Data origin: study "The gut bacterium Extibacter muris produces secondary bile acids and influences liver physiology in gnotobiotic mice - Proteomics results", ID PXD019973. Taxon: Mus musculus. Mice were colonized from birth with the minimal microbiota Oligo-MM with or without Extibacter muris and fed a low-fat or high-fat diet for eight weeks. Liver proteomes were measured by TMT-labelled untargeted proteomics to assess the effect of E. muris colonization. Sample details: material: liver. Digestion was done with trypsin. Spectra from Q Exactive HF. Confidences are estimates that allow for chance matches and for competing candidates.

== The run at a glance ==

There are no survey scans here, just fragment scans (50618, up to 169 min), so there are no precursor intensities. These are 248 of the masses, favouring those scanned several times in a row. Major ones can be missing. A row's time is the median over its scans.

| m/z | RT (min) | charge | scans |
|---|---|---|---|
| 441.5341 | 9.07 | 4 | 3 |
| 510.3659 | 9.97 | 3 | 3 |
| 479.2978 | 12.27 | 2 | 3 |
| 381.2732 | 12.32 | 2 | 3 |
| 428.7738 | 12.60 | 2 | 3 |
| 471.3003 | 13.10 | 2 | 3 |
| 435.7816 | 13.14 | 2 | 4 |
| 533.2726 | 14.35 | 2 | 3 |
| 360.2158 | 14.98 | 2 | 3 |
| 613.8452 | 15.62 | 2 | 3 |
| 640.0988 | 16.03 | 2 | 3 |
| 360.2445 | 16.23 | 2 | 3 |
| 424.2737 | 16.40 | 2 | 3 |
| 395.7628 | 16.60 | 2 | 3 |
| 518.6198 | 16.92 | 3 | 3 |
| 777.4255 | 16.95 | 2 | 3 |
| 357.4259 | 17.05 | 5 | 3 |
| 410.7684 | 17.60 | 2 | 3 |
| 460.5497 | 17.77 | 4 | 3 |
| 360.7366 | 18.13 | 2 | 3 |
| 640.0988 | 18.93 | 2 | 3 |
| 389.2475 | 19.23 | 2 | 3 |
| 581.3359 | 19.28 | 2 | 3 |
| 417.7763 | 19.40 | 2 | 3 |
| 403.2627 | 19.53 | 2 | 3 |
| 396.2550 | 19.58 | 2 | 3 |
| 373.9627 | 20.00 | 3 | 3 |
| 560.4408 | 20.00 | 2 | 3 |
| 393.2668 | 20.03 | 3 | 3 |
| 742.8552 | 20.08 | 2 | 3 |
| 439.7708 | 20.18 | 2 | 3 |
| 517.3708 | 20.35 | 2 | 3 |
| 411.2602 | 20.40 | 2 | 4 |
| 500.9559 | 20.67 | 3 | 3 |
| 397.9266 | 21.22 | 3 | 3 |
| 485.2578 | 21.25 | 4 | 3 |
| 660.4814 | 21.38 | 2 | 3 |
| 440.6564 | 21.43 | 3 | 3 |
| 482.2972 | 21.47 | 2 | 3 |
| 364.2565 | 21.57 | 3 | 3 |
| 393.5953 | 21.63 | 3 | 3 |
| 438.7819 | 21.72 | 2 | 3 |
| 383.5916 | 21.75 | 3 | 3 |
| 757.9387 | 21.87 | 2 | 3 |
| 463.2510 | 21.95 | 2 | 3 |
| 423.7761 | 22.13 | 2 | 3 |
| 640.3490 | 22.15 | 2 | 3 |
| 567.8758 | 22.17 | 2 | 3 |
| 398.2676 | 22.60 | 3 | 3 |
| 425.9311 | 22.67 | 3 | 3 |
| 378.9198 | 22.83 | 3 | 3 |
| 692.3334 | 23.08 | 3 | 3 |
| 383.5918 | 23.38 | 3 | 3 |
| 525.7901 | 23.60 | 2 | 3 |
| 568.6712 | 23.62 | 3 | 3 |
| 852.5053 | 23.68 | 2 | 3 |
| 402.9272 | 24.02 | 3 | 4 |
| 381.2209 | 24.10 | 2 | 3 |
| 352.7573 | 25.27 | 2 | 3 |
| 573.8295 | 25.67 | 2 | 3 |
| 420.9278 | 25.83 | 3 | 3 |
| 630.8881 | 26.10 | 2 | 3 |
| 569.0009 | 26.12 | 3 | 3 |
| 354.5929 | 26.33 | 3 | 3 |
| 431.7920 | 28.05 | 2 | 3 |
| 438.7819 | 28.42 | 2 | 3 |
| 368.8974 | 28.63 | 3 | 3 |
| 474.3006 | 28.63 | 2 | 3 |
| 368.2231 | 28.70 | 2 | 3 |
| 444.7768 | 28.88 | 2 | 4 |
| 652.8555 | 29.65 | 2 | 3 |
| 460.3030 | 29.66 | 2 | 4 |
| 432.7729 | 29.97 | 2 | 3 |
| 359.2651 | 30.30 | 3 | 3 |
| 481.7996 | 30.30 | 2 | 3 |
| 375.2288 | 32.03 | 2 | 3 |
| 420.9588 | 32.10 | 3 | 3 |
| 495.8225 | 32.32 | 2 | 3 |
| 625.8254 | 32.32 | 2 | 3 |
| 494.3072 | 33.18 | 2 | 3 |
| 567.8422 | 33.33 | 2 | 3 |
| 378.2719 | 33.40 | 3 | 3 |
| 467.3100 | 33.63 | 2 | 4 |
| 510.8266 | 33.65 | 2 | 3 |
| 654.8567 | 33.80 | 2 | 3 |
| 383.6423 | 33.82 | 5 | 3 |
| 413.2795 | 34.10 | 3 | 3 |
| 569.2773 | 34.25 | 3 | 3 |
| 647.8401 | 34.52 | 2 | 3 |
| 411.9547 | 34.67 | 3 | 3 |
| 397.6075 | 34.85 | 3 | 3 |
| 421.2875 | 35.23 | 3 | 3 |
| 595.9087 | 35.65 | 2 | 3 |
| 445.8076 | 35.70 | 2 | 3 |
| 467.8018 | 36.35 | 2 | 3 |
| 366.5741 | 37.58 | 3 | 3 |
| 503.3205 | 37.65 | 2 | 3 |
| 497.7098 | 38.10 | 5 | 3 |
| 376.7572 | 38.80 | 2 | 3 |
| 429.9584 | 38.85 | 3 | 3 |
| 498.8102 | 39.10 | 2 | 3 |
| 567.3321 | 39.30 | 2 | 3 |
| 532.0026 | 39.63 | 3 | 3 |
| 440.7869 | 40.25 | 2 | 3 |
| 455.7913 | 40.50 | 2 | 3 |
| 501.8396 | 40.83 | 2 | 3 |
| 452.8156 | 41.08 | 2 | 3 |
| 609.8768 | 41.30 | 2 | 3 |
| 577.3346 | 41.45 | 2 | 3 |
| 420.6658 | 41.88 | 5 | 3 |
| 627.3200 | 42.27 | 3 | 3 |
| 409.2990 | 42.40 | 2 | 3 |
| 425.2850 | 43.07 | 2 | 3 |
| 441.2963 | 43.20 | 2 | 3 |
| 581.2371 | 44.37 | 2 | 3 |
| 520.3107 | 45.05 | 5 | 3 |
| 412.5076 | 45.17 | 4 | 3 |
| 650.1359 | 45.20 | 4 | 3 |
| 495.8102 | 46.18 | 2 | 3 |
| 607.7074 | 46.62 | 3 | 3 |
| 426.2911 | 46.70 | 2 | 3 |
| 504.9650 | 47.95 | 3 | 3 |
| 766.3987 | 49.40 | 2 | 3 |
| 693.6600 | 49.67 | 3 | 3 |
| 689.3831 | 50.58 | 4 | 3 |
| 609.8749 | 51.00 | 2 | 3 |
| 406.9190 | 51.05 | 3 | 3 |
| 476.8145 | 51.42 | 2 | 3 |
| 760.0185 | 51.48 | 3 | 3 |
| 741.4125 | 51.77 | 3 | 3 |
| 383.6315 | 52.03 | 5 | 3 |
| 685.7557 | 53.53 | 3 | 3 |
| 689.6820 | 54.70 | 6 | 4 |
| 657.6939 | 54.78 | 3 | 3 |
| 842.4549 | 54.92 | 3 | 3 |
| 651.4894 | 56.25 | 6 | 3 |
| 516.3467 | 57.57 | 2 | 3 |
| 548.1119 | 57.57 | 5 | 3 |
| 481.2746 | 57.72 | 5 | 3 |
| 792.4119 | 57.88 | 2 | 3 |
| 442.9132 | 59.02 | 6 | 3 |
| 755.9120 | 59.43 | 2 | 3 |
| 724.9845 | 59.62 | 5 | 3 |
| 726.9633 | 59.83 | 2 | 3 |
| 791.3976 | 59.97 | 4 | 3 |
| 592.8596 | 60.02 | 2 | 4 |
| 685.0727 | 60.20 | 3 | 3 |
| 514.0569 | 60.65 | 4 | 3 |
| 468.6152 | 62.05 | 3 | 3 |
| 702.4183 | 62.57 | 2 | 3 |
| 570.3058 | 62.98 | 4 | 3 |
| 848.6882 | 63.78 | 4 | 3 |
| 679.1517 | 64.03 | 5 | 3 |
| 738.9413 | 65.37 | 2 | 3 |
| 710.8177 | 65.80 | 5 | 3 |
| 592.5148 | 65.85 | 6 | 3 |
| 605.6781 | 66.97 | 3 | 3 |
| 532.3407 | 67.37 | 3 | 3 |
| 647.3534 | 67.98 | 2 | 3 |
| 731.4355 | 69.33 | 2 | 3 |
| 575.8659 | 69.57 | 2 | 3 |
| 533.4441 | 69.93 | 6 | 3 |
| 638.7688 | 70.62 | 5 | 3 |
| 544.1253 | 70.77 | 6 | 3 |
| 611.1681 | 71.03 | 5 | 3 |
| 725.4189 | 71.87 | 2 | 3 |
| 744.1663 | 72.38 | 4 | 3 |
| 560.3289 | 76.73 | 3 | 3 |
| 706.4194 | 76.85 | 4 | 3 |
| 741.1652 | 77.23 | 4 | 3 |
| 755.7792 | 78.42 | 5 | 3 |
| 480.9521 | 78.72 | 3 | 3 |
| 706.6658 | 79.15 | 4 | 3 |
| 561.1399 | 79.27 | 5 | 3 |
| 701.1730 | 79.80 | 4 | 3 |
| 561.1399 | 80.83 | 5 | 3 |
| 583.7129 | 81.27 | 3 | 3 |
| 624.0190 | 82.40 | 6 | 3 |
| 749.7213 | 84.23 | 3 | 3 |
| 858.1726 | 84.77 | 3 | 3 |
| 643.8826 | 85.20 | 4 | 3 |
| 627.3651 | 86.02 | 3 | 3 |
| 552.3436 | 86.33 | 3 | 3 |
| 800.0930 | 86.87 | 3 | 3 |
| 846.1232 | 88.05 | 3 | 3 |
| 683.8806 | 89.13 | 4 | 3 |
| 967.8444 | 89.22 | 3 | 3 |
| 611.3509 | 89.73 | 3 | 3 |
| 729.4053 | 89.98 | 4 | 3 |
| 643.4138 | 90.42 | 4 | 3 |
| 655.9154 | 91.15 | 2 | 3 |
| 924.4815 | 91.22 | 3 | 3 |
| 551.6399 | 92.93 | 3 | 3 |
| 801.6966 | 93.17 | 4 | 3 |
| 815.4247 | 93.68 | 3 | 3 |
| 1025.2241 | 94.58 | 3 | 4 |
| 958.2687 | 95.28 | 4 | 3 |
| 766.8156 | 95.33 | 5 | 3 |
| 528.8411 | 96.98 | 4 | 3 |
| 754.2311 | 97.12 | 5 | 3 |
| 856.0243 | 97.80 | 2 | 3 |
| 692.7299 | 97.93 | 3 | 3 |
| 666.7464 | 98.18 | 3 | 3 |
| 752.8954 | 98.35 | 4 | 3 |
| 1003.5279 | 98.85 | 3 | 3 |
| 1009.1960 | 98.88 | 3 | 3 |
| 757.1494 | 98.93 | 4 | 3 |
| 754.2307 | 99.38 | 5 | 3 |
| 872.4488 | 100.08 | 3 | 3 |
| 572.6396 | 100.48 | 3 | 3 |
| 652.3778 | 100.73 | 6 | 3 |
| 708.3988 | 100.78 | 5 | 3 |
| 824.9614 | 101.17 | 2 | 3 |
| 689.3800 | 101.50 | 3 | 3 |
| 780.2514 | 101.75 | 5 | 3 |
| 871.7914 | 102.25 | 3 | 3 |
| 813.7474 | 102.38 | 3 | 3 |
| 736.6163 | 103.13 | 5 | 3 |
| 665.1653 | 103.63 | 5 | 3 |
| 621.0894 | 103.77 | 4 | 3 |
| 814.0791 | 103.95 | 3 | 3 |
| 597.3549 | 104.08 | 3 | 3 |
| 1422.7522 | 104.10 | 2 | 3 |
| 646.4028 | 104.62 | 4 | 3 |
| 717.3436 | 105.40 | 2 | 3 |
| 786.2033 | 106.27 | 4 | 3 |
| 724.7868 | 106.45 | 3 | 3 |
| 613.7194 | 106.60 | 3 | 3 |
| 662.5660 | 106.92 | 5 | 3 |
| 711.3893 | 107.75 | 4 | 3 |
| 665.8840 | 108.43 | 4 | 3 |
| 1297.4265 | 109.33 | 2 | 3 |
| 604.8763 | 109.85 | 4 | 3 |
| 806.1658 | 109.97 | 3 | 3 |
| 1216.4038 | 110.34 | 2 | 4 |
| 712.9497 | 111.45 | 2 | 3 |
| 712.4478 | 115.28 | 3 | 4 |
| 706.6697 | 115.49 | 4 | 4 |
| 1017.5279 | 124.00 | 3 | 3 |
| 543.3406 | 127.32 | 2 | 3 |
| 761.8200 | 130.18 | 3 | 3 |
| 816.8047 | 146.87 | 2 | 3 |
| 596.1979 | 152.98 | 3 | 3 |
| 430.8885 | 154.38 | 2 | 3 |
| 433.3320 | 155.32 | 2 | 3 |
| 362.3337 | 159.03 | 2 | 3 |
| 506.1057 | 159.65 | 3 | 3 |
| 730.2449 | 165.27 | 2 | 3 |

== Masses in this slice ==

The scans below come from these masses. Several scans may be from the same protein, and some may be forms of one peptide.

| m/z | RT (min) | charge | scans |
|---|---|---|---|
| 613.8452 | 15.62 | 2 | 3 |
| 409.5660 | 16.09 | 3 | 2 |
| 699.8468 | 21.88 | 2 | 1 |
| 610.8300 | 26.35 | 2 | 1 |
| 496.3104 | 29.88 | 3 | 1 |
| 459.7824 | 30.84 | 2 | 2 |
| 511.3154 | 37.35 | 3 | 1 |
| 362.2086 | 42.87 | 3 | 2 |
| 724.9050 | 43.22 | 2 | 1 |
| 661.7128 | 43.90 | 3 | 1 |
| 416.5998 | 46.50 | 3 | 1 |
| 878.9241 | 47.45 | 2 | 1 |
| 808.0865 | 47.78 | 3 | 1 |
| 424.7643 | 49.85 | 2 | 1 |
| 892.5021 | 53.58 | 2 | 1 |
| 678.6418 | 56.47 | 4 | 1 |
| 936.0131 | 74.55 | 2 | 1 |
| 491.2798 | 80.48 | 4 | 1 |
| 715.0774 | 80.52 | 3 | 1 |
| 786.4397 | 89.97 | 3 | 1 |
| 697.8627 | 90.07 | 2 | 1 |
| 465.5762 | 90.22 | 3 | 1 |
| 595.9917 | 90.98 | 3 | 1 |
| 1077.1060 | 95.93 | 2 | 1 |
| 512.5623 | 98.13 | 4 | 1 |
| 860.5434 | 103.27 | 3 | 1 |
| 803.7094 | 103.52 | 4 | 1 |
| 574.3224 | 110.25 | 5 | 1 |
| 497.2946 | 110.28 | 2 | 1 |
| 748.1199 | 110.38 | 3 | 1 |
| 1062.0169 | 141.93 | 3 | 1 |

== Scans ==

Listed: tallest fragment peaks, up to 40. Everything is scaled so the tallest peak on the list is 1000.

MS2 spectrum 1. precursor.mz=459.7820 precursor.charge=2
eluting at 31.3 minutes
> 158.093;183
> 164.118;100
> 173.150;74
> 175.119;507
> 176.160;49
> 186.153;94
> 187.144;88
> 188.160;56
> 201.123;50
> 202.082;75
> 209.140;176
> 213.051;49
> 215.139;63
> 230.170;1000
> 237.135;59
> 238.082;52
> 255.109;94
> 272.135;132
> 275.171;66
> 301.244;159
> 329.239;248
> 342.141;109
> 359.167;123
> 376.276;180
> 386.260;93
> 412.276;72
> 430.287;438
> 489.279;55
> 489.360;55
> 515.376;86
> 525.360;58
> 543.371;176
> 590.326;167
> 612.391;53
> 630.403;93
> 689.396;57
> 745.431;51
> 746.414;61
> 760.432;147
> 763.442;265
What it could be: {"[TMT6plex]-VTLSGGR": "98%"}
Source protein: Tetratricopeptide repeat protein 36 (Ttc36, Q8VBW8)
Assigned peaks: tag ion (230.170), y1 (175.119), b2 (430.287), b1 (329.239), y1-17 (158.093), b3 (543.371), y6 (590.326), a1 (301.244), y3-17 (272.135), y4-17 (359.167), b4 (630.403), internal TL-28 (187.144), a3 (515.376), internal SGG (202.082), b2-18 (412.276), internal TL (215.139), b3-18 (525.360), y5 (489.279), b4-18 (612.391), internal LS (201.123)

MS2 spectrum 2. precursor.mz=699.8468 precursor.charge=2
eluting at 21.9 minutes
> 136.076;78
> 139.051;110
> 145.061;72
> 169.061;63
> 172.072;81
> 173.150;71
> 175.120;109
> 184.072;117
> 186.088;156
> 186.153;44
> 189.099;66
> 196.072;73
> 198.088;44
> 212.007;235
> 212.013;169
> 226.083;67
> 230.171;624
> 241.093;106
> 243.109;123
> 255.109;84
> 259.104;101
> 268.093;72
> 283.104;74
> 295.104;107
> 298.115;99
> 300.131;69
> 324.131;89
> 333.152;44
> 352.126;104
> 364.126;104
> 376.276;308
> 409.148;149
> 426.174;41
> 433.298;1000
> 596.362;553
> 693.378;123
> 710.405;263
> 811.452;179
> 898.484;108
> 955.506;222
What it could be: {"GSGGGQGSTNYGK[TMT6plex]": "99%"}
Source protein: Heterogeneous nuclear ribonucleoprotein A/B (Hnrnpab, Q99020)
Assigned peaks: y2 (433.298), tag ion (230.171), y3 (596.362), y1 (376.276), y4 (710.405), y7 (955.506), y5 (811.452), internal GQ (186.088), internal GGQ (243.109), y4-17 (693.378), b3-18 (184.072), y6 (898.484), b4-18 (241.093), b4 (259.104), b5-18 (298.115), internal GGG (172.072), Y immonium (136.076), b2 (145.061), internal GGGQ (300.131), b6-18 (426.174)

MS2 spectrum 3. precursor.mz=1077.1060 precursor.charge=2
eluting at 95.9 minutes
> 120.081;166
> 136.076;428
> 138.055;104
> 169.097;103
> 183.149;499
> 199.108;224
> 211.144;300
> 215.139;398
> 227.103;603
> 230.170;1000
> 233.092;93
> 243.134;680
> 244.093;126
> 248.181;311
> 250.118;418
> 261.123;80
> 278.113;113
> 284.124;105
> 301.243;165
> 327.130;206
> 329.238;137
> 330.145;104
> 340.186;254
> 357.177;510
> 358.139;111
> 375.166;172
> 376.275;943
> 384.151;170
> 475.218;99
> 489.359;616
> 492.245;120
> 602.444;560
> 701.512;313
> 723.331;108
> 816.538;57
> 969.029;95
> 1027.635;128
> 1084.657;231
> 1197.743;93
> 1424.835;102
What it could be: {"LENYPIPELGPNDVLLK[TMT6plex]": "99%"}
Source protein: Sorbitol dehydrogenase (Sord, Q64442)
Assigned peaks: tag ion (230.170), y1 (376.275), b2 (243.134), y2 (489.359), internal PE (227.103), y3 (602.444), b3 (357.177), internal PI-28 (183.149), Y immonium (136.076), internal NY-28 (250.118), a2 (215.139), y4 (701.512), internal PI (211.144), internal IPE (340.186), y8 (1084.657), internal PE-28 (199.108), internal PND (327.130), internal NYP (375.166), internal GPND (384.151), y7 (1027.635), internal EN (244.093), internal NY (278.113), y9 (1197.743), internal YP (261.123), y5 (816.538)

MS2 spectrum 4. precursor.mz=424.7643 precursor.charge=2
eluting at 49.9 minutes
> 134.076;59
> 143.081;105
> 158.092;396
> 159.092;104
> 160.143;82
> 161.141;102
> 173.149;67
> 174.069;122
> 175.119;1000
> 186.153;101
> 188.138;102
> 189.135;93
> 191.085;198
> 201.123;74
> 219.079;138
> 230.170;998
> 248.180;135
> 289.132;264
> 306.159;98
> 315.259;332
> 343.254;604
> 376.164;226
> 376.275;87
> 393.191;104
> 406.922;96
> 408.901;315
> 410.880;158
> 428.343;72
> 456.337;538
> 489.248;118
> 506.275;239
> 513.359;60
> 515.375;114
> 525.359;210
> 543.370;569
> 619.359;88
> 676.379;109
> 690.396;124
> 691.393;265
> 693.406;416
What it could be: no reliable match

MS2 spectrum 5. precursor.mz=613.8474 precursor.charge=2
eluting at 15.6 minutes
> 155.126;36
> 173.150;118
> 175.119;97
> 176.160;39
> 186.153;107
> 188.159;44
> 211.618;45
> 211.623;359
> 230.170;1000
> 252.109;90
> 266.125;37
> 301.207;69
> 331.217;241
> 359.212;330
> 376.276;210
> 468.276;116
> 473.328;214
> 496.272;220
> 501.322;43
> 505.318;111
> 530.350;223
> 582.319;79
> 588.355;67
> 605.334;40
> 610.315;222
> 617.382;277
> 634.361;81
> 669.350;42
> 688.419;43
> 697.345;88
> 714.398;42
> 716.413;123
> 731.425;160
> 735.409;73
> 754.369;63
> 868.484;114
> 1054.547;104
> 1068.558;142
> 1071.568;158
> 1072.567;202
What it could be: {"[TMT6plex]-EHNSGPK[TMT6plex]": "99%"}
Source protein: Succinate--CoA ligase [ADP/GDP-forming] subunit alpha, mitochondrial (Suclg1, Q9WUM5)
Assigned peaks: tag ion (230.170), b1 (359.212), y4 (617.382), a1 (331.217), y3 (530.350), b3 (610.315), b2 (496.272), y2 (473.328), y1 (376.276), y5 (731.425), a2 (468.276), y6 (868.484), internal HN (252.109), b4 (697.345), a3 (582.319), b5 (754.369), y5-17 (714.398), a4 (669.350), prec-17^2 (605.334)

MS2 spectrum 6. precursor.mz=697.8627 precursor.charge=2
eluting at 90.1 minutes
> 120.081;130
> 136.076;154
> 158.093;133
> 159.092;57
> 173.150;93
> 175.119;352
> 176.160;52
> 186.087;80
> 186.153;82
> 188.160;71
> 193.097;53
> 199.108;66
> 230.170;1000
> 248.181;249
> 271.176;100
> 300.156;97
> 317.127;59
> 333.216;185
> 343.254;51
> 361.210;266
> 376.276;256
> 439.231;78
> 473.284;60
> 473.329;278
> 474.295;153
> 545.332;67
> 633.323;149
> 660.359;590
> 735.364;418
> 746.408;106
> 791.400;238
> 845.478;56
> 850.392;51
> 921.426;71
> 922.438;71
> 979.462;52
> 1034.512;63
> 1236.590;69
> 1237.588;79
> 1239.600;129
What it could be: {"[TMT6plex]-MLADMMGQLR": "99%"}
Source protein: Tetratricopeptide repeat protein 36 (Ttc36, Q8VBW8)
Assigned peaks: tag ion (230.170), b4 (660.359), y6 (735.364), y1 (175.119), b1 (361.210), b5 (791.400), a1 (333.216), b2 (474.295), y1-17 (158.093), y2-17 (271.176), internal LAD (300.156), internal GQ (186.087), b6 (922.438), y8 (921.426), b3 (545.332), y9 (1034.512), y4 (473.284), internal MGQ (317.127), b7 (979.462), y7 (850.392)

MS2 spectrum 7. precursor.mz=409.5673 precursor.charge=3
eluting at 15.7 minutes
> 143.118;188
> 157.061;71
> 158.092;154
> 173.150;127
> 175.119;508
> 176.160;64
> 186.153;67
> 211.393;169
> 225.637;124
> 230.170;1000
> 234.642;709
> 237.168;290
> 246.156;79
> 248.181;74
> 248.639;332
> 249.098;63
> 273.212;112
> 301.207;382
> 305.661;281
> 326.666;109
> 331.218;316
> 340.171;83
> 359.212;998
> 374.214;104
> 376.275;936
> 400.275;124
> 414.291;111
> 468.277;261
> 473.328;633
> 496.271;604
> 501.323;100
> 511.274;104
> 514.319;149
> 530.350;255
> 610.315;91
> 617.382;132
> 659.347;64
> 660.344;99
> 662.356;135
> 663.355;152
The same neutral mass as scan 5, in a different charge state and at about the same time. Recurring here: that scan's b1, b2, b3, y1, y2, y3 and y4.
What it could be: {"[TMT6plex]-EHNSGPK[TMT6plex]": "99%"}
Source protein: Succinate--CoA ligase [ADP/GDP-forming] subunit alpha, mitochondrial (Suclg1, Q9WUM5)
Assigned peaks: tag ion (230.170), b1 (359.212), y1 (376.275), y2 (473.328), b2 (496.271), b2^2 (248.639), a1 (331.218), y2^2 (237.168), b3^2 (305.661), a2 (468.277), y3 (530.350), y4 (617.382), b3 (610.315), b4-18^2 (340.171)

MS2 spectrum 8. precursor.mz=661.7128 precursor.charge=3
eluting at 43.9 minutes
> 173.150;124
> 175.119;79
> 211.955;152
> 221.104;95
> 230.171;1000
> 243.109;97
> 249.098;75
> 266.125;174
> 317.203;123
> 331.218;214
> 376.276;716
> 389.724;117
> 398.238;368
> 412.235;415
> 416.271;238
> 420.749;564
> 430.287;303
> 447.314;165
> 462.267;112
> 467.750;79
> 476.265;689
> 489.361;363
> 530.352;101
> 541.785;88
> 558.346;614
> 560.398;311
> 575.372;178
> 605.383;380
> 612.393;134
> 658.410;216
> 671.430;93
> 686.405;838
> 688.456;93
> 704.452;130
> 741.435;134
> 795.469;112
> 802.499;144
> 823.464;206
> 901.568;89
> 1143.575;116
What it could be: {"[TMT6plex]-TVQQHQMVNQALK[TMT6plex]": "99%"}
Source protein: BolA-like protein 3 (Bola3, Q8CEI1)
Assigned peaks: tag ion (230.171), b4 (686.405), y1 (376.276), b6^2 (476.265), b3 (558.346), b5^2 (412.235), y2 (489.361), y3 (560.398), b2 (430.287), a4 (658.410), b1 (331.218), b5 (823.464), internal QH (266.125), y5 (802.499), a5 (795.469), a3 (530.352), internal NQ (243.109), y4 (688.456), y4-17 (671.430), y6 (901.568), b7^2 (541.785), b6-17^2 (467.750)

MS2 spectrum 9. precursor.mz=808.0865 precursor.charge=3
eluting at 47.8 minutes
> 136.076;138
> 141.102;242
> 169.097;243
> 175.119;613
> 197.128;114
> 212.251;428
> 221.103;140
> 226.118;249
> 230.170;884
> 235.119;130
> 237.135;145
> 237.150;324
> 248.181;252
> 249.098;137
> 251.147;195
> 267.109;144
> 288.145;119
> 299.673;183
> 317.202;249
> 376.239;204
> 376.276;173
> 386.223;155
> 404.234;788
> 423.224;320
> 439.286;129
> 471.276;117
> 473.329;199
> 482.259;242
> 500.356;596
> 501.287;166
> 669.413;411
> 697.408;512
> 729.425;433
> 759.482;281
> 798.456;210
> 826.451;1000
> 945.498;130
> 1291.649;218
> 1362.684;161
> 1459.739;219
What it could be: {"[TMT6plex]-SSPPVEHPAGTSTTDNDVIIR": "99%"}
Source protein: Ankycorbin (Rai14, Q9EP71)
Assigned peaks: b6 (826.451), tag ion (230.170), b2 (404.234), y1 (175.119), y4 (500.356), b5 (697.408), y6 (729.425), a5 (669.413), internal PPVE (423.224), internal PAG (226.118), b1 (317.202), internal PA (169.097), b7^2 (482.259), internal PA-28 (141.102), y14 (1459.739), y12 (1291.649), a6 (798.456), a2 (376.239), b3 (501.287), y13 (1362.684), b2-18 (386.223), internal EH (267.109), internal EH-18 (249.098), y8 (945.498), internal HP (235.119), internal PV (197.128)

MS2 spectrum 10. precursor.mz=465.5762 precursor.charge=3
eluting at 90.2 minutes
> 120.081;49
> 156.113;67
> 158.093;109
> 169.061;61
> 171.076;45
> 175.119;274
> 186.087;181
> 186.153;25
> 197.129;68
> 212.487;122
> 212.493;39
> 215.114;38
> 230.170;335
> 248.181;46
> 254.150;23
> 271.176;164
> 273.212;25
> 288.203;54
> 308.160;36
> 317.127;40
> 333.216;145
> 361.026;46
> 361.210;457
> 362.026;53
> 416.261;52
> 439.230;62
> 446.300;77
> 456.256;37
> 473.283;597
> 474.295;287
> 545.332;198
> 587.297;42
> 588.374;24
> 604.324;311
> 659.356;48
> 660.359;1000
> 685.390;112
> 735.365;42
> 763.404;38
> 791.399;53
Same neutral mass as scan 6, in a different charge state and at about the same time. Recurring here: scan 6's b1, b2, b3, b4, b5, y1, y4 and y6.
What it could be: {"[TMT6plex]-MLADMMGQLR": "99%"}
Source protein: Tetratricopeptide repeat protein 36 (Ttc36, Q8VBW8)
Assigned peaks: b4 (660.359), y4 (473.283), b1 (361.210), tag ion (230.170), y5 (604.324), b2 (474.295), y1 (175.119), b3 (545.332), internal GQ (186.087), y2-17 (271.176), a1 (333.216), y1-17 (158.093), a2 (446.300), y2 (288.203), b5 (791.399), y3 (416.261), y5-17 (587.297), y6 (735.365), internal MGQ (317.127), a5 (763.404), y4-17 (456.256)

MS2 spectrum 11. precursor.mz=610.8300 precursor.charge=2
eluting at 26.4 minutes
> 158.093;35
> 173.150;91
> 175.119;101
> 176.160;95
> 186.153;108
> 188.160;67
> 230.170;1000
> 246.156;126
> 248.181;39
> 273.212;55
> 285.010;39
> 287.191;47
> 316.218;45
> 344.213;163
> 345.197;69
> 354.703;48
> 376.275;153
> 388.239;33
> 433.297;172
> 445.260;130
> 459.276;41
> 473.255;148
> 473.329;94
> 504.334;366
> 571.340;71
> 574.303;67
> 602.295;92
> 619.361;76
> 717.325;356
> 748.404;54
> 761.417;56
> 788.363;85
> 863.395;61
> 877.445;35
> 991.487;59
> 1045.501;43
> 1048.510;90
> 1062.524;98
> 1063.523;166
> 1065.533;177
What it could be: {"[TMT6plex]-NEEDAGK[TMT6plex]": "99%"}
Source protein: Heterogeneous nuclear ribonucleoprotein A/B (Hnrnpab, Q99020)
Assigned peaks: tag ion (230.170), y3 (504.334), b4 (717.325), y2 (433.297), b1 (344.213), y1 (376.275), b2 (473.255), a2 (445.260), b3 (602.295), b5 (788.363), y4 (619.361), a3 (574.303), y5 (748.404), a1 (316.218), y6 (877.445)

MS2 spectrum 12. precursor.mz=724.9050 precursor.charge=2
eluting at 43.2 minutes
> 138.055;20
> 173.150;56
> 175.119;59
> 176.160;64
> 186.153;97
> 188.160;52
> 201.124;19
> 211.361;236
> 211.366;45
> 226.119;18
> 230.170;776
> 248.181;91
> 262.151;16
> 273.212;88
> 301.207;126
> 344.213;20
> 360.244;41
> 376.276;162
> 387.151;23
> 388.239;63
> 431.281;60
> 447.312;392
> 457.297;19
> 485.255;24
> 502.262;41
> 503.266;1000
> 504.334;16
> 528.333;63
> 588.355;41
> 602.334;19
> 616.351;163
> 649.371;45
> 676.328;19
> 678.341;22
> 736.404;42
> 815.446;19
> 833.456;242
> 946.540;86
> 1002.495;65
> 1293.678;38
What it could be: {"[TMT6plex]-ASDIPSSDAK[TMT6plex]": "99%"}
Source protein: Ankycorbin (Rai14, Q9EP71)
Assigned peaks: b3 (503.266), tag ion (230.170), y2 (447.312), y6 (833.456), b4 (616.351), y1 (376.276), b1 (301.207), a1 (273.212), y7 (946.540), b8 (1002.495), b2 (388.239), y4 (649.371), y5 (736.404), a2 (360.244), a4 (588.355), b3-18 (485.255), internal PSSD (387.151), y6-18 (815.446)

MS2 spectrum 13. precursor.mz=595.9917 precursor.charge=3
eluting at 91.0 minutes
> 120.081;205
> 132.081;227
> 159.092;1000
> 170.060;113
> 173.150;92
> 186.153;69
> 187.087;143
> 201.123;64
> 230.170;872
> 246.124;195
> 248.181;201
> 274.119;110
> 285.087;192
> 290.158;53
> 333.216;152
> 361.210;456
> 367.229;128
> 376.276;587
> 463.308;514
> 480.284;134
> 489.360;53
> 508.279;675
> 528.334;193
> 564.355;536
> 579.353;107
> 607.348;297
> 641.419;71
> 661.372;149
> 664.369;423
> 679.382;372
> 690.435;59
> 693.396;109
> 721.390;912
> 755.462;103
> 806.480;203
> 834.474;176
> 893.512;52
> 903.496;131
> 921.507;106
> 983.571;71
What it could be: {"[TMT6plex]-MFVGGLSWDTSK[TMT6plex]": "99%"}
Source protein: Heterogeneous nuclear ribonucleoprotein A/B (Hnrnpab, Q99020)
Assigned peaks: W immonium (159.092), b5 (721.390), tag ion (230.170), b2 (508.279), y1 (376.276), y3 (564.355), y2 (463.308), b1 (361.210), b4 (664.369), y4 (679.382), b3 (607.348), F immonium (120.081), a6 (806.480), internal SW-28 (246.124), b6 (834.474), a1 (333.216), y4-18 (661.372), a2 (480.284), b7-18 (903.496), internal SW (274.119), a5 (693.396), a3 (579.353), b7 (921.507), internal LS (201.123), a7 (893.512)

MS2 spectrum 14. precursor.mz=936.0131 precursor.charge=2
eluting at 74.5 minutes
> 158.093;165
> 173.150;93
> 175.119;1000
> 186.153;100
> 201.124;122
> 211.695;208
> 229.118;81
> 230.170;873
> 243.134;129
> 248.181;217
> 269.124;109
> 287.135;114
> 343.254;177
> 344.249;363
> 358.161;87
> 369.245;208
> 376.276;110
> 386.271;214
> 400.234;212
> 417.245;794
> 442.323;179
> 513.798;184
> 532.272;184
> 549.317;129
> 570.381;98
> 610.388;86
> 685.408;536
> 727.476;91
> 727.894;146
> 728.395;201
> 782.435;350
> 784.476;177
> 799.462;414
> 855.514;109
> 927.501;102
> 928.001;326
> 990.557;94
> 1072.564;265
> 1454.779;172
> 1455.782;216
What it could be: {"[TMT6plex]-RLQGDVAGALEDLER": "99%"}
Source protein: Tetratricopeptide repeat protein 36 (Ttc36, Q8VBW8)
Assigned peaks: y1 (175.119), tag ion (230.170), y3 (417.245), b5 (799.462), b5-17 (782.435), y10 (1072.564), b12+i (1455.782), b1 (386.271), b12^2+i (728.395), b8^2 (513.798), y4 (532.272), b12 (1454.779), y1-17 (158.093), b12^2 (727.894), internal LE (243.134), b9^2 (549.317), internal DL-28 (201.124), y2-17 (287.135), prec-17^2 (927.501), internal LED (358.161), b3-17 (610.388), internal DL (229.118)

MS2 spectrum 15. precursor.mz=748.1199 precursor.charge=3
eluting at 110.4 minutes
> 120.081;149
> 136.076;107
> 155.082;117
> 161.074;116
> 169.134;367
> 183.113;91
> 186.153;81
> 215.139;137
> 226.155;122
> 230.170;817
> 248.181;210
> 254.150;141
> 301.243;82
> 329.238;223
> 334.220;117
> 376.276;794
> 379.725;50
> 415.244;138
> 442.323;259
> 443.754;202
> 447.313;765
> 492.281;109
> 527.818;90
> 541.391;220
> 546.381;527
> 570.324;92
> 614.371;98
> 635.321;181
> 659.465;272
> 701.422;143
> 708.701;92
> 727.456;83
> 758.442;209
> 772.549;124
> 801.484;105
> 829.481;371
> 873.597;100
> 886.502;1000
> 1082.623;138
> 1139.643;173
What it could be: {"[TMT6plex]-VLVC[Carbamidomethyl]GAGPVGMVTLLVAK[TMT6plex]": "99%"}
Source protein: Sorbitol dehydrogenase (Sord, Q64442)
Assigned peaks: b7 (886.502), tag ion (230.170), y1 (376.276), y2 (447.313), y3 (546.381), b6 (829.481), y4 (659.465), b2 (442.323), b1 (329.238), b3 (541.391), b5 (758.442), b10 (1139.643), b4 (701.422), internal GPV (254.150), b9 (1082.623), internal TL (215.139), y5 (772.549), internal GP (155.082), a6 (801.484), y6 (873.597), a1 (301.243)

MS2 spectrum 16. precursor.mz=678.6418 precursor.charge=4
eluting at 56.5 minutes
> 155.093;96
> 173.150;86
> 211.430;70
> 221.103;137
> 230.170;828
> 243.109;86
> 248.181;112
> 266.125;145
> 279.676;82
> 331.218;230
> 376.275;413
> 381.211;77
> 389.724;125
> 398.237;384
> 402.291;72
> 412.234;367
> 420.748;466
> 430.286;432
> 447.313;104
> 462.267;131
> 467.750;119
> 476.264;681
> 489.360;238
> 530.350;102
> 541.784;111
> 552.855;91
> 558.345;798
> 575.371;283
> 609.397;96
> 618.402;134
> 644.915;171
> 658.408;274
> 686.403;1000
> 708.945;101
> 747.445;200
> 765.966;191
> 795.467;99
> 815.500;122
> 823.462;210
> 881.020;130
Against scan 8, the neutral mass is about 728.42 Da heavier. The peaks in common include that scan's b3, b4, b5, b5^2, b6^2, b7^2, y1 and y2.
What it could be: {"[TMT6plex]-TVQQHQMVNQALK[TMT6plex]EEIK[TMT6plex]": "99%"}
Source protein: BolA-like protein 3 (Bola3, Q8CEI1)
Assigned peaks: b4 (686.403), tag ion (230.170), b3 (558.345), b6^2 (476.264), b2 (430.286), y1 (376.275), b5^2 (412.234), a4 (658.408), y2 (489.360), b1 (331.218), b5 (823.462), y4 (747.445), y9^2 (765.966), y7^2 (644.915), internal QH (266.125), y3 (618.402), y11^2 (881.020), y10^2 (815.500), b6-17^2 (467.750), b7^2 (541.784), a3 (530.350), y8^2 (708.945), a5 (795.467), y6^2 (609.397), y5^2 (552.855), internal NQ (243.109), a2 (402.291)

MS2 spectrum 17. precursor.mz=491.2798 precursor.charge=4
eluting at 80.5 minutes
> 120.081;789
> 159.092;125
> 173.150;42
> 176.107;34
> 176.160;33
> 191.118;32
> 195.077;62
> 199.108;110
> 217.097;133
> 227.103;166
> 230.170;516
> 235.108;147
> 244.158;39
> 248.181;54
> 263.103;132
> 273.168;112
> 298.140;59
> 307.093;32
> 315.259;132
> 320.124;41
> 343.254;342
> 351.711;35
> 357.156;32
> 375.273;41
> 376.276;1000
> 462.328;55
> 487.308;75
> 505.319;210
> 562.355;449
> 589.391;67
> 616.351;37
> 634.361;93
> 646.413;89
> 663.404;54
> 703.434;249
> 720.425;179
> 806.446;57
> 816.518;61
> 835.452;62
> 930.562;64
What it could be: {"[TMT6plex]-IFVGGLNPEATEEK[TMT6plex]": "99%"}
Source protein: Heterogeneous nuclear ribonucleoprotein A/B (Hnrnpab, Q99020)
Assigned peaks: y1 (376.276), F immonium (120.081), tag ion (230.170), b1 (343.254), b5 (703.434), y2 (505.319), internal PE (227.103), a1 (315.259), internal PE-28 (199.108), y3 (634.361), b4 (646.413), y2-18 (487.308), b3 (589.391), b7 (930.562), b6 (816.518), internal PEA (298.140), y5 (806.446), a2 (462.328), y2-18^2 (244.158), y3-18 (616.351)

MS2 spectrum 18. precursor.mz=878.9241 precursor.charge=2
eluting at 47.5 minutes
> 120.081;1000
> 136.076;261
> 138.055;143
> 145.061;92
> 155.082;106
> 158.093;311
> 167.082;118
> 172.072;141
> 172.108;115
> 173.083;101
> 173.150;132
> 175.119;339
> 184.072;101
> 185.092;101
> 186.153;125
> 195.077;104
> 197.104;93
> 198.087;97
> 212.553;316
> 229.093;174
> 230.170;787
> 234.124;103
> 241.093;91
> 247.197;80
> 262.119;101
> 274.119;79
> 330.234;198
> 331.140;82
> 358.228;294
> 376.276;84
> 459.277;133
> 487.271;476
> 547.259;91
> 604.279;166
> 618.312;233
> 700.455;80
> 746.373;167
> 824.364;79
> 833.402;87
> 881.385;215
What it could be: {"[TMT6plex]-GGNFGGRGGYGGGGGGSR via the M+1 peak": "80%", "something else": "20%"}
Source protein: Heterogeneous nuclear ribonucleoprotein A3 (Hnrnpa3, Q8BG05), if the peptide is right
Assigned peaks: F immonium (120.081), tag ion (230.170), y1 (175.119), y1-17 (158.093), Y immonium (136.076), y11 (881.385), internal GGGG (229.093), y8 (604.279), internal GGG (172.072), internal FGG (262.119), y7 (547.259), y10 (824.364)

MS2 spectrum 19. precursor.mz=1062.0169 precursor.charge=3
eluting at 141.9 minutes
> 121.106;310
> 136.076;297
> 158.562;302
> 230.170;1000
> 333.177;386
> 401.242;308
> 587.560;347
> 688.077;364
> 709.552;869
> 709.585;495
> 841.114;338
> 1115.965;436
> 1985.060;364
What it could be: unknown

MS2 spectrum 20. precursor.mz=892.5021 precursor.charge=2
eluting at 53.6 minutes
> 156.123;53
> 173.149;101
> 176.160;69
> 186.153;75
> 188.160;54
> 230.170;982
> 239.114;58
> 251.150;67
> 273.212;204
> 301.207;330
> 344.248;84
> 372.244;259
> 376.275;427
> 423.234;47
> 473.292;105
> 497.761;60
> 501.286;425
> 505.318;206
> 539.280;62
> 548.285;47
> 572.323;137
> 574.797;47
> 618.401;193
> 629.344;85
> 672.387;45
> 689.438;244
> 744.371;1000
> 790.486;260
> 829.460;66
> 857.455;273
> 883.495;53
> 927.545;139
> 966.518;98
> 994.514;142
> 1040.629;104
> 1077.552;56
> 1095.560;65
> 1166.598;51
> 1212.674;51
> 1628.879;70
What it could be: {"[TMT6plex]-AAEAGDLHTALEK[TMT6plex]": "99%"}
Source protein: Tetratricopeptide repeat protein 36 (Ttc36, Q8VBW8)
Assigned peaks: b6 (744.371), tag ion (230.170), y1 (376.275), b3 (501.286), b1 (301.207), b7 (857.455), y5 (790.486), b2 (372.244), y4 (689.438), y2 (505.318), a1 (273.212), y3 (618.401), b8 (994.514), y6 (927.545), b4 (572.323), a3 (473.292), y7 (1040.629), a8 (966.518), b5 (629.344), a2 (344.248), internal LH (251.150), a7 (829.460), b9 (1095.560), b9-18^2 (539.280), b8^2 (497.761), internal HT (239.114), b9-18 (1077.552), prec-18^2 (883.495), y9 (1212.674), b10 (1166.598), b10-18^2 (574.797), b9^2 (548.285), internal LHTA (423.234)

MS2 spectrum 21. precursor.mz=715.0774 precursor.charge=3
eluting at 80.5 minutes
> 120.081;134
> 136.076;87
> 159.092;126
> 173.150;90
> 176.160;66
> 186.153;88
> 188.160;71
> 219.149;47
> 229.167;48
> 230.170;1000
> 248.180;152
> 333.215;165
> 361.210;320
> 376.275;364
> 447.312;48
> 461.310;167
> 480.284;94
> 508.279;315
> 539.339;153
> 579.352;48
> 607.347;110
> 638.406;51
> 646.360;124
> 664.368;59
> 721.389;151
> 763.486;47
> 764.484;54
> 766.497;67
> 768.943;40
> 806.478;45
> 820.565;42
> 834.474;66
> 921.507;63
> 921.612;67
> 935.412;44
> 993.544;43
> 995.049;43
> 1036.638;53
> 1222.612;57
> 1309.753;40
Compared with scan 13, this peptide measures about 357.26 Da heavier. Recurring here: that scan's b1, b2, b3, b4, b5, b6, b7 and y1. Shifted by that mass: scan 13's y2 to 820.565 (y3 here), y3 to 921.612 (y4 here), y4 to 1036.638 (y5 here).
What it could be: {"[TMT6plex]-MFVGGLSWDTSK[TMT6plex]K[TMT6plex]": "99%"}
Source protein: Heterogeneous nuclear ribonucleoprotein A/B (Hnrnpab, Q99020)
Assigned peaks: tag ion (230.170), y1 (376.275), b1 (361.210), b2 (508.279), y4^2 (461.310), a1 (333.215), b5 (721.389), F immonium (120.081), W immonium (159.092), b4-18 (646.360), b3 (607.347), a2 (480.284), y4 (921.612), b6 (834.474), b7 (921.507), b4 (664.368), b9 (1222.612), y5 (1036.638), a3 (579.352), a6 (806.478), y3 (820.565), y7 (1309.753), y10^2 (768.943)

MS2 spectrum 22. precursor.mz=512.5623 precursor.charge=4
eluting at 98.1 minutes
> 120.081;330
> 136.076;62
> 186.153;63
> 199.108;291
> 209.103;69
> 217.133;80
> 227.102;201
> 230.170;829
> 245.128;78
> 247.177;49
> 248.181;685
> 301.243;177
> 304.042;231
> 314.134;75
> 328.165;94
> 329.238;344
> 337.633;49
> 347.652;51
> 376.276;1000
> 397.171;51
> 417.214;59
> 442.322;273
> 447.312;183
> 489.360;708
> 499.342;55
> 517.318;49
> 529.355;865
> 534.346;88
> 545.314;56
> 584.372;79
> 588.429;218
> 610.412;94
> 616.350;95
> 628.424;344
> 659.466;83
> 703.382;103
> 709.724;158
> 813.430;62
What it could be: {"[TMT6plex]-VLSVPESTPFTAVLK[TMT6plex] via the M+1 peak": "99%"}
Source protein: Ubiquitin-fold modifier 1 (Ufm1, P61961)
Assigned peaks: y1 (376.276), b3 (529.355), tag ion (230.170), y2 (489.360), b1 (329.238), b4 (628.424), F immonium (120.081), internal TP (199.108), b2 (442.322), y3 (588.429), internal PE (227.102), a1 (301.243), b4-18 (610.412), y4 (659.466), internal PF-28 (217.133), internal PF (245.128), internal PES (314.134), internal PFTA (417.214)

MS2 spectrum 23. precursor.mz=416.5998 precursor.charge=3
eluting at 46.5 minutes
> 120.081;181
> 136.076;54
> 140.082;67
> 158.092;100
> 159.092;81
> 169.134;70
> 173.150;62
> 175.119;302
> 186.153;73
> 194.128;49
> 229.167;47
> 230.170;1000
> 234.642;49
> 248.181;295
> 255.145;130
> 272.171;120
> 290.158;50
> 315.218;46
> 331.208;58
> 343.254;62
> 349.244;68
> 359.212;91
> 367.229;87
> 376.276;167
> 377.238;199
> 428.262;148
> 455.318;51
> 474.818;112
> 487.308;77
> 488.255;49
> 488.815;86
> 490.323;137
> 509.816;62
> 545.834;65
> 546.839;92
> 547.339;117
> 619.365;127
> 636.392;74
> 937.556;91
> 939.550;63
What it could be: {"[TMT6plex]-FLPVDAK[TMT6plex]": "50%", "something else": "50%"}
Source protein: Protein orai-2 (Orai2, Q8BH10), if the peptide is right
Assigned peaks: tag ion (230.170), b1 (377.238), F immonium (120.081), y1 (376.276), b2 (490.323), a1 (349.244), y4^2 (331.208)

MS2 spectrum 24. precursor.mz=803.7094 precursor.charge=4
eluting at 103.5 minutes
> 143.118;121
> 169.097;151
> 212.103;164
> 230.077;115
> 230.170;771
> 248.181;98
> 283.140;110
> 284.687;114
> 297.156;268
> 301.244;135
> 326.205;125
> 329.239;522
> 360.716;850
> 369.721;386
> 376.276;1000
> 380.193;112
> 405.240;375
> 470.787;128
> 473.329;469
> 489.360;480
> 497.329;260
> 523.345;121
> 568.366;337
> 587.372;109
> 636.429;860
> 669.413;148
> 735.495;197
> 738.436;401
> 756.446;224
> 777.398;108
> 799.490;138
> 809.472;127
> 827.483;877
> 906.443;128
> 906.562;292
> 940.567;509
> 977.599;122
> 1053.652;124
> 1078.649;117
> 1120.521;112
What it could be: {"[TMT6plex]-VPAATSAIITNDGIGINPAQTAGNVFLK[TMT6plex]": "99%"}
Source protein: Ubiquitin-fold modifier 1 (Ufm1, P61961)
Assigned peaks: y1 (376.276), b7 (827.483), y3 (636.429), tag ion (230.170), b1 (329.239), b8 (940.567), y2 (489.360), b6-18 (738.436), b4 (568.366), y6 (906.562), internal PAQ (297.156), b3 (497.329), b6 (756.446), y4 (735.495), internal NP (212.103), internal PA (169.097), b5 (669.413), a7 (799.490), a1 (301.244), b7-18 (809.472), b9 (1053.652), y7 (977.599), y8 (1078.649), internal ND (230.077), internal NPA (283.140)

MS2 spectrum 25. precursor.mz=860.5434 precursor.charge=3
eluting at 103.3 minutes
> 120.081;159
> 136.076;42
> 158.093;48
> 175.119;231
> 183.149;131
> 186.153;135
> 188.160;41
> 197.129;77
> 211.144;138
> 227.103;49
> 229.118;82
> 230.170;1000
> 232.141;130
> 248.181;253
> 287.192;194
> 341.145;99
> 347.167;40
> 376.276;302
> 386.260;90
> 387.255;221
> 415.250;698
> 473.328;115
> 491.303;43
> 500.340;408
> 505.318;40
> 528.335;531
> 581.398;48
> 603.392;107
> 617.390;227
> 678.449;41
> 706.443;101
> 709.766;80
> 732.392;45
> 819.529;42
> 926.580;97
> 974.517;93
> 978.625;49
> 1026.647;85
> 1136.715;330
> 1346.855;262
What it could be: {"[TMT6plex]-GQLPPGPK[TMT6plex]PLPILGNLLQLR": "90%"}
Source protein: Cytochrome P450 2F2 (Cyp2f2, P33267)
Assigned peaks: tag ion (230.170), b2 (415.250), b3 (528.335), a3 (500.340), y10 (1136.715), y12 (1346.855), y1 (175.119), b8^2 (617.390), a2 (387.255), b1 (287.192), internal LP (211.144), internal LP-28 (183.149), internal PPGPK[TMT6plex] (706.443), y8 (926.580), y17^2 (1026.647), y1-17 (158.093), internal PGPK[TMT6plex]PL (819.529)

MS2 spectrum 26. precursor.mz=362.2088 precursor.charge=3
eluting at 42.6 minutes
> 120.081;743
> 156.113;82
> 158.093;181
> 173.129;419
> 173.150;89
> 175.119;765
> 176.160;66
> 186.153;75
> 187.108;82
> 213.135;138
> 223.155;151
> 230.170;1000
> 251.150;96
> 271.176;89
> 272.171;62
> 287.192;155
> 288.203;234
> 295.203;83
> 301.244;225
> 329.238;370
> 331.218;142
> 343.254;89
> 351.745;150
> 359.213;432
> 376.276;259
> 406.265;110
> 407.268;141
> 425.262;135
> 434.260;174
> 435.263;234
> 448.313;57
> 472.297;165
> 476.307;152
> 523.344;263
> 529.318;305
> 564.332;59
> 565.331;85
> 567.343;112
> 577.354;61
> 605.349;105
What it could be: {"[TMT6plex]-ELGMHLR": "99%"}
Source protein: Cell death regulator Aven (Aven, Q9D9K3)
Assigned peaks: tag ion (230.170), y1 (175.119), b1 (359.213), b3 (529.318), y2 (288.203), y1-17 (158.093), b2 (472.297), a1 (331.218), y3^2 (213.135), y3 (425.262), y2-17 (271.176)

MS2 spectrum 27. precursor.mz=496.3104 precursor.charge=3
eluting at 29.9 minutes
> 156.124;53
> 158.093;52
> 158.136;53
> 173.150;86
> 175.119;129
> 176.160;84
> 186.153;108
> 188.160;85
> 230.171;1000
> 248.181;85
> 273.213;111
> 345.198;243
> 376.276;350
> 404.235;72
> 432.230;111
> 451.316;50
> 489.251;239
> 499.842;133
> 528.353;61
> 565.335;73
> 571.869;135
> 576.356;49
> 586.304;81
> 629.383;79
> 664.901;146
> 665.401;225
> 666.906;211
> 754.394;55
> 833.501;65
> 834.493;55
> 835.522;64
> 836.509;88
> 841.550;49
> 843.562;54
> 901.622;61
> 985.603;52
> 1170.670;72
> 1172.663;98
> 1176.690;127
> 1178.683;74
What it could be: {"[TMT6plex]-DSGPPAK[TMT6plex]K[TMT6plex]": "99%"}
Source protein: Nuclear ubiquitous casein and cyclin-dependent kinase substrate 1 (Nucks1, Q80XU3)
Assigned peaks: tag ion (230.171), y1 (376.276), b1 (345.198), b3 (489.251), y7^2 (571.869), y5^2 (499.842), b2 (432.230), b4 (586.304), a2 (404.235), y4 (901.622), y6^2 (528.353), b6 (754.394), y4^2 (451.316)

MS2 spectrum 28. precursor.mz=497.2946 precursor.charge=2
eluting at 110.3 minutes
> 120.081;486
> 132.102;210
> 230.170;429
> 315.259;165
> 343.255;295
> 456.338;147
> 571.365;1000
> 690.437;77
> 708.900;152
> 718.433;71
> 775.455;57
What it could be: {"[TMT6plex]-LLDFGSL": "99%"}
Source protein: Small ribosomal subunit protein eS17 (Rps17, P63276)
Assigned peaks: b3 (571.365), F immonium (120.081), tag ion (230.170), b1 (343.255), y1 (132.102), a1 (315.259), b2 (456.338), a4 (690.437), b4 (718.433), b5 (775.455)

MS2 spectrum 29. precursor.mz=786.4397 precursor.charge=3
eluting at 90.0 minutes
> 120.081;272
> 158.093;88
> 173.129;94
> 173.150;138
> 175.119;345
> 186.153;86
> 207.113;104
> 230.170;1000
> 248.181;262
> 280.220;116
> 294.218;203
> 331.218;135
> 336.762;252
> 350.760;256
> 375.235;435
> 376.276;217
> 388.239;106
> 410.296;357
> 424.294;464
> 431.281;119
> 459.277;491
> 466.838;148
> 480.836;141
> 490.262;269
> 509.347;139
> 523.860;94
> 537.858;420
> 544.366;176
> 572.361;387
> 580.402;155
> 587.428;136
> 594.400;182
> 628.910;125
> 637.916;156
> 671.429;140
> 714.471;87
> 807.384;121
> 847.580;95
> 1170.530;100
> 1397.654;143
What it could be: {"[TMT6plex]-K[TMT6plex]LFIGGLSFETTDDSLR": "99%"}
Source protein: Heterogeneous nuclear ribonucleoprotein A3 (Hnrnpa3, Q8BG05)
Assigned peaks: tag ion (230.170), b3^2 (424.294), y3 (375.235), b6^2 (537.858), y1 (175.119), F immonium (120.081), y4 (490.262), b2^2 (350.760), b1^2 (294.218), b7^2 (594.400), b8^2 (637.916), y13 (1397.654), b4^2 (480.836), b5^2 (509.347), b1 (587.428), b8-18^2 (628.910), y7 (807.384), y10 (1170.530), b3 (847.580), y1-17 (158.093)

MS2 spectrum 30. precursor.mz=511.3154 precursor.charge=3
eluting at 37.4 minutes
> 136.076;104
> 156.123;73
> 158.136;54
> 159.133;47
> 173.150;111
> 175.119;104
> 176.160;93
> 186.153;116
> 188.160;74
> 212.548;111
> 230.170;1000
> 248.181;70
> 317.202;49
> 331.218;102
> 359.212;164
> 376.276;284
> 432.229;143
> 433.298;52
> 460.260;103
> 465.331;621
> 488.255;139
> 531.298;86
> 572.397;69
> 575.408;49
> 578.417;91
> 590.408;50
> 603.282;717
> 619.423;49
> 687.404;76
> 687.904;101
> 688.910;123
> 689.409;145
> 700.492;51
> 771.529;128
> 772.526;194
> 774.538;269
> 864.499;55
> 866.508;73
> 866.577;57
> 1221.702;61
What it could be: {"[TMT6plex]-EEDPVK[TMT6plex]K[TMT6plex]": "98%"}
Source protein: Heterogeneous nuclear ribonucleoprotein A/B (Hnrnpab, Q99020)
Assigned peaks: tag ion (230.170), b3 (603.282), y4^2 (465.331), y1 (376.276), b1 (359.212), b2 (488.255), a2 (460.260), a1 (331.218)

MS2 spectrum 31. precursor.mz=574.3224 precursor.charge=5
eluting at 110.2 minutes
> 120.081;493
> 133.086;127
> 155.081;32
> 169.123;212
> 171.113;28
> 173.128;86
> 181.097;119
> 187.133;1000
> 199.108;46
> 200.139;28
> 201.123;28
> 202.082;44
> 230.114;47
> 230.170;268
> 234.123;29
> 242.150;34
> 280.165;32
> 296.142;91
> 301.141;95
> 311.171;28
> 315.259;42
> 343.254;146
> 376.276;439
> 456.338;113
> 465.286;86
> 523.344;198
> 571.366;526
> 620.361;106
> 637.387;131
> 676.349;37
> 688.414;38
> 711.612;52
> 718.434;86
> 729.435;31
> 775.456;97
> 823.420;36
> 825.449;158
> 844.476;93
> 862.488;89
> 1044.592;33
Relative to scan 28, this peptide measures about 1874.00 Da heavier. Shared peaks include that scan's b1, b2, b3, b4 and b5.
What it could be: {"[TMT6plex]-LLDFGSLSNLQVTQPTVGMNFK[TMT6plex]": "90%"}
Source protein: Small ribosomal subunit protein eS17 (Rps17, P63276)
Assigned peaks: b3 (571.366), F immonium (120.081), y1 (376.276), tag ion (230.170), y2 (523.344), y5 (825.449), b1 (343.254), y3 (637.387), internal PT-18 (181.097), b2 (456.338), y3-17 (620.361), b5 (775.456), b6-18 (844.476), b6 (862.488), internal SL-28 (173.128), b4 (718.434), internal TQ (230.114), internal PT (199.108), internal SN (202.082), a1 (315.259), internal LQ (242.150), b8-18 (1044.592), internal SL (201.123), internal PT-28 (171.113)

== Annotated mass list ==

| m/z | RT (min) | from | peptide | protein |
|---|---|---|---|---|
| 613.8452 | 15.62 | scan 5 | [TMT6plex]-EHNSGPK[TMT6plex] | Suclg1 |
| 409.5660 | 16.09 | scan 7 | [TMT6plex]-EHNSGPK[TMT6plex] | Suclg1 |
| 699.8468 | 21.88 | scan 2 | GSGGGQGSTNYGK[TMT6plex] | Hnrnpab |
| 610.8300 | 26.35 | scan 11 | [TMT6plex]-NEEDAGK[TMT6plex] | Hnrnpab |
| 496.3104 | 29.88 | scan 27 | [TMT6plex]-DSGPPAK[TMT6plex]K[TMT6plex] | Nucks1 |
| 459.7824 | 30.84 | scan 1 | [TMT6plex]-VTLSGGR | Ttc36 |
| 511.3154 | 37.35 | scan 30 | [TMT6plex]-EEDPVK[TMT6plex]K[TMT6plex] | Hnrnpab |
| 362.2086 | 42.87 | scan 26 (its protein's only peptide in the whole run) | [TMT6plex]-ELGMHLR | Aven (rests on one peptide) |
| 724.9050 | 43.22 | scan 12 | [TMT6plex]-ASDIPSSDAK[TMT6plex] | Rai14 |
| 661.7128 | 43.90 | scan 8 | [TMT6plex]-TVQQHQMVNQALK[TMT6plex] | Bola3 |
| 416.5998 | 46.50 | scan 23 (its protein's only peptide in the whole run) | [TMT6plex]-FLPVDAK[TMT6plex] (only a guess) | Orai2, if the peptide is right (rests on one peptide) |
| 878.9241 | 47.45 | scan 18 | [TMT6plex]-GGNFGGRGGYGGGGGGSR via the M+1 peak (uncertain) | Hnrnpa3, if the peptide is right |
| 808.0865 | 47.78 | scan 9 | [TMT6plex]-SSPPVEHPAGTSTTDNDVIIR | Rai14 |
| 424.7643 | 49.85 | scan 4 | unlabelled | - |
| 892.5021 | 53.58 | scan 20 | [TMT6plex]-AAEAGDLHTALEK[TMT6plex] | Ttc36 |
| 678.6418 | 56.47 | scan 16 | [TMT6plex]-TVQQHQMVNQALK[TMT6plex]EEIK[TMT6plex] | Bola3 |
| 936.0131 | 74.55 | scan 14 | [TMT6plex]-RLQGDVAGALEDLER | Ttc36 |
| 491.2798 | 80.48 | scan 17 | [TMT6plex]-IFVGGLNPEATEEK[TMT6plex] | Hnrnpab |
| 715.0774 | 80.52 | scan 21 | [TMT6plex]-MFVGGLSWDTSK[TMT6plex]K[TMT6plex] | Hnrnpab |
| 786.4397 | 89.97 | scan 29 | [TMT6plex]-K[TMT6plex]LFIGGLSFETTDDSLR | Hnrnpa3 |
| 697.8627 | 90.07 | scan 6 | [TMT6plex]-MLADMMGQLR | Ttc36 |
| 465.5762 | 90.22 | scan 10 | [TMT6plex]-MLADMMGQLR | Ttc36 |
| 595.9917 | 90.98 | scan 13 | [TMT6plex]-MFVGGLSWDTSK[TMT6plex] | Hnrnpab |
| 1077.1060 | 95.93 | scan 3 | LENYPIPELGPNDVLLK[TMT6plex] | Sord |
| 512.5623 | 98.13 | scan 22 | [TMT6plex]-VLSVPESTPFTAVLK[TMT6plex] via the M+1 peak | Ufm1 |
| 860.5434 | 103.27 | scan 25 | [TMT6plex]-GQLPPGPK[TMT6plex]PLPILGNLLQLR | Cyp2f2 |
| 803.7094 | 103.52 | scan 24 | [TMT6plex]-VPAATSAIITNDGIGINPAQTAGNVFLK[TMT6plex] | Ufm1 |
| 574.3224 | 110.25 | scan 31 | [TMT6plex]-LLDFGSLSNLQVTQPTVGMNFK[TMT6plex] | Rps17 |
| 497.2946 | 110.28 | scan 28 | [TMT6plex]-LLDFGSL | Rps17 |
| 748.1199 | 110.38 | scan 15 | [TMT6plex]-VLVC[Carbamidomethyl]GAGPVGMVTLLVAK[TMT6plex] | Sord |
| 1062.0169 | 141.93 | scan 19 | unlabelled | - |

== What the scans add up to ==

- Scans 1, 6, 10, 14 and 20: 4 peptides of Tetratricopeptide repeat protein 36 (Ttc36, Q8VBW8). These scans cover residues 58-70, 93-107, 109-115 and 171-180 of its 186 residues.
- Scans 2, 11, 13, 17, 21 and 30: 6 peptides of Heterogeneous nuclear ribonucleoprotein A/B (Hnrnpab, Q99020). These scans cover residues 70-89, 161-174, 209-215 and 259-271 of its 285 residues.
- Scans 3 and 15: 2 peptides of Sorbitol dehydrogenase (Sord, Q64442). These scans cover residues 22-38 and 176-193 of its 357 residues.
- Scans 8 and 16: 2 peptides of BolA-like protein 3 (Bola3, Q8CEI1). These scans cover residues 80-96 of its 110 residues.
- Scans 9 and 12: 2 peptides of Ankycorbin (Rai14, Q9EP71). These scans cover residues 403-433 of its 979 residues.
- Scans 22 and 24: 2 peptides of Ubiquitin-fold modifier 1 (Ufm1, P61961). These scans cover residues 20-34 and 42-69 of its 85 residues.
- Scans 28 and 31: 2 peptides of Small ribosomal subunit protein eS17 (Rps17, P63276). These scans cover residues 108-129 of its 135 residues.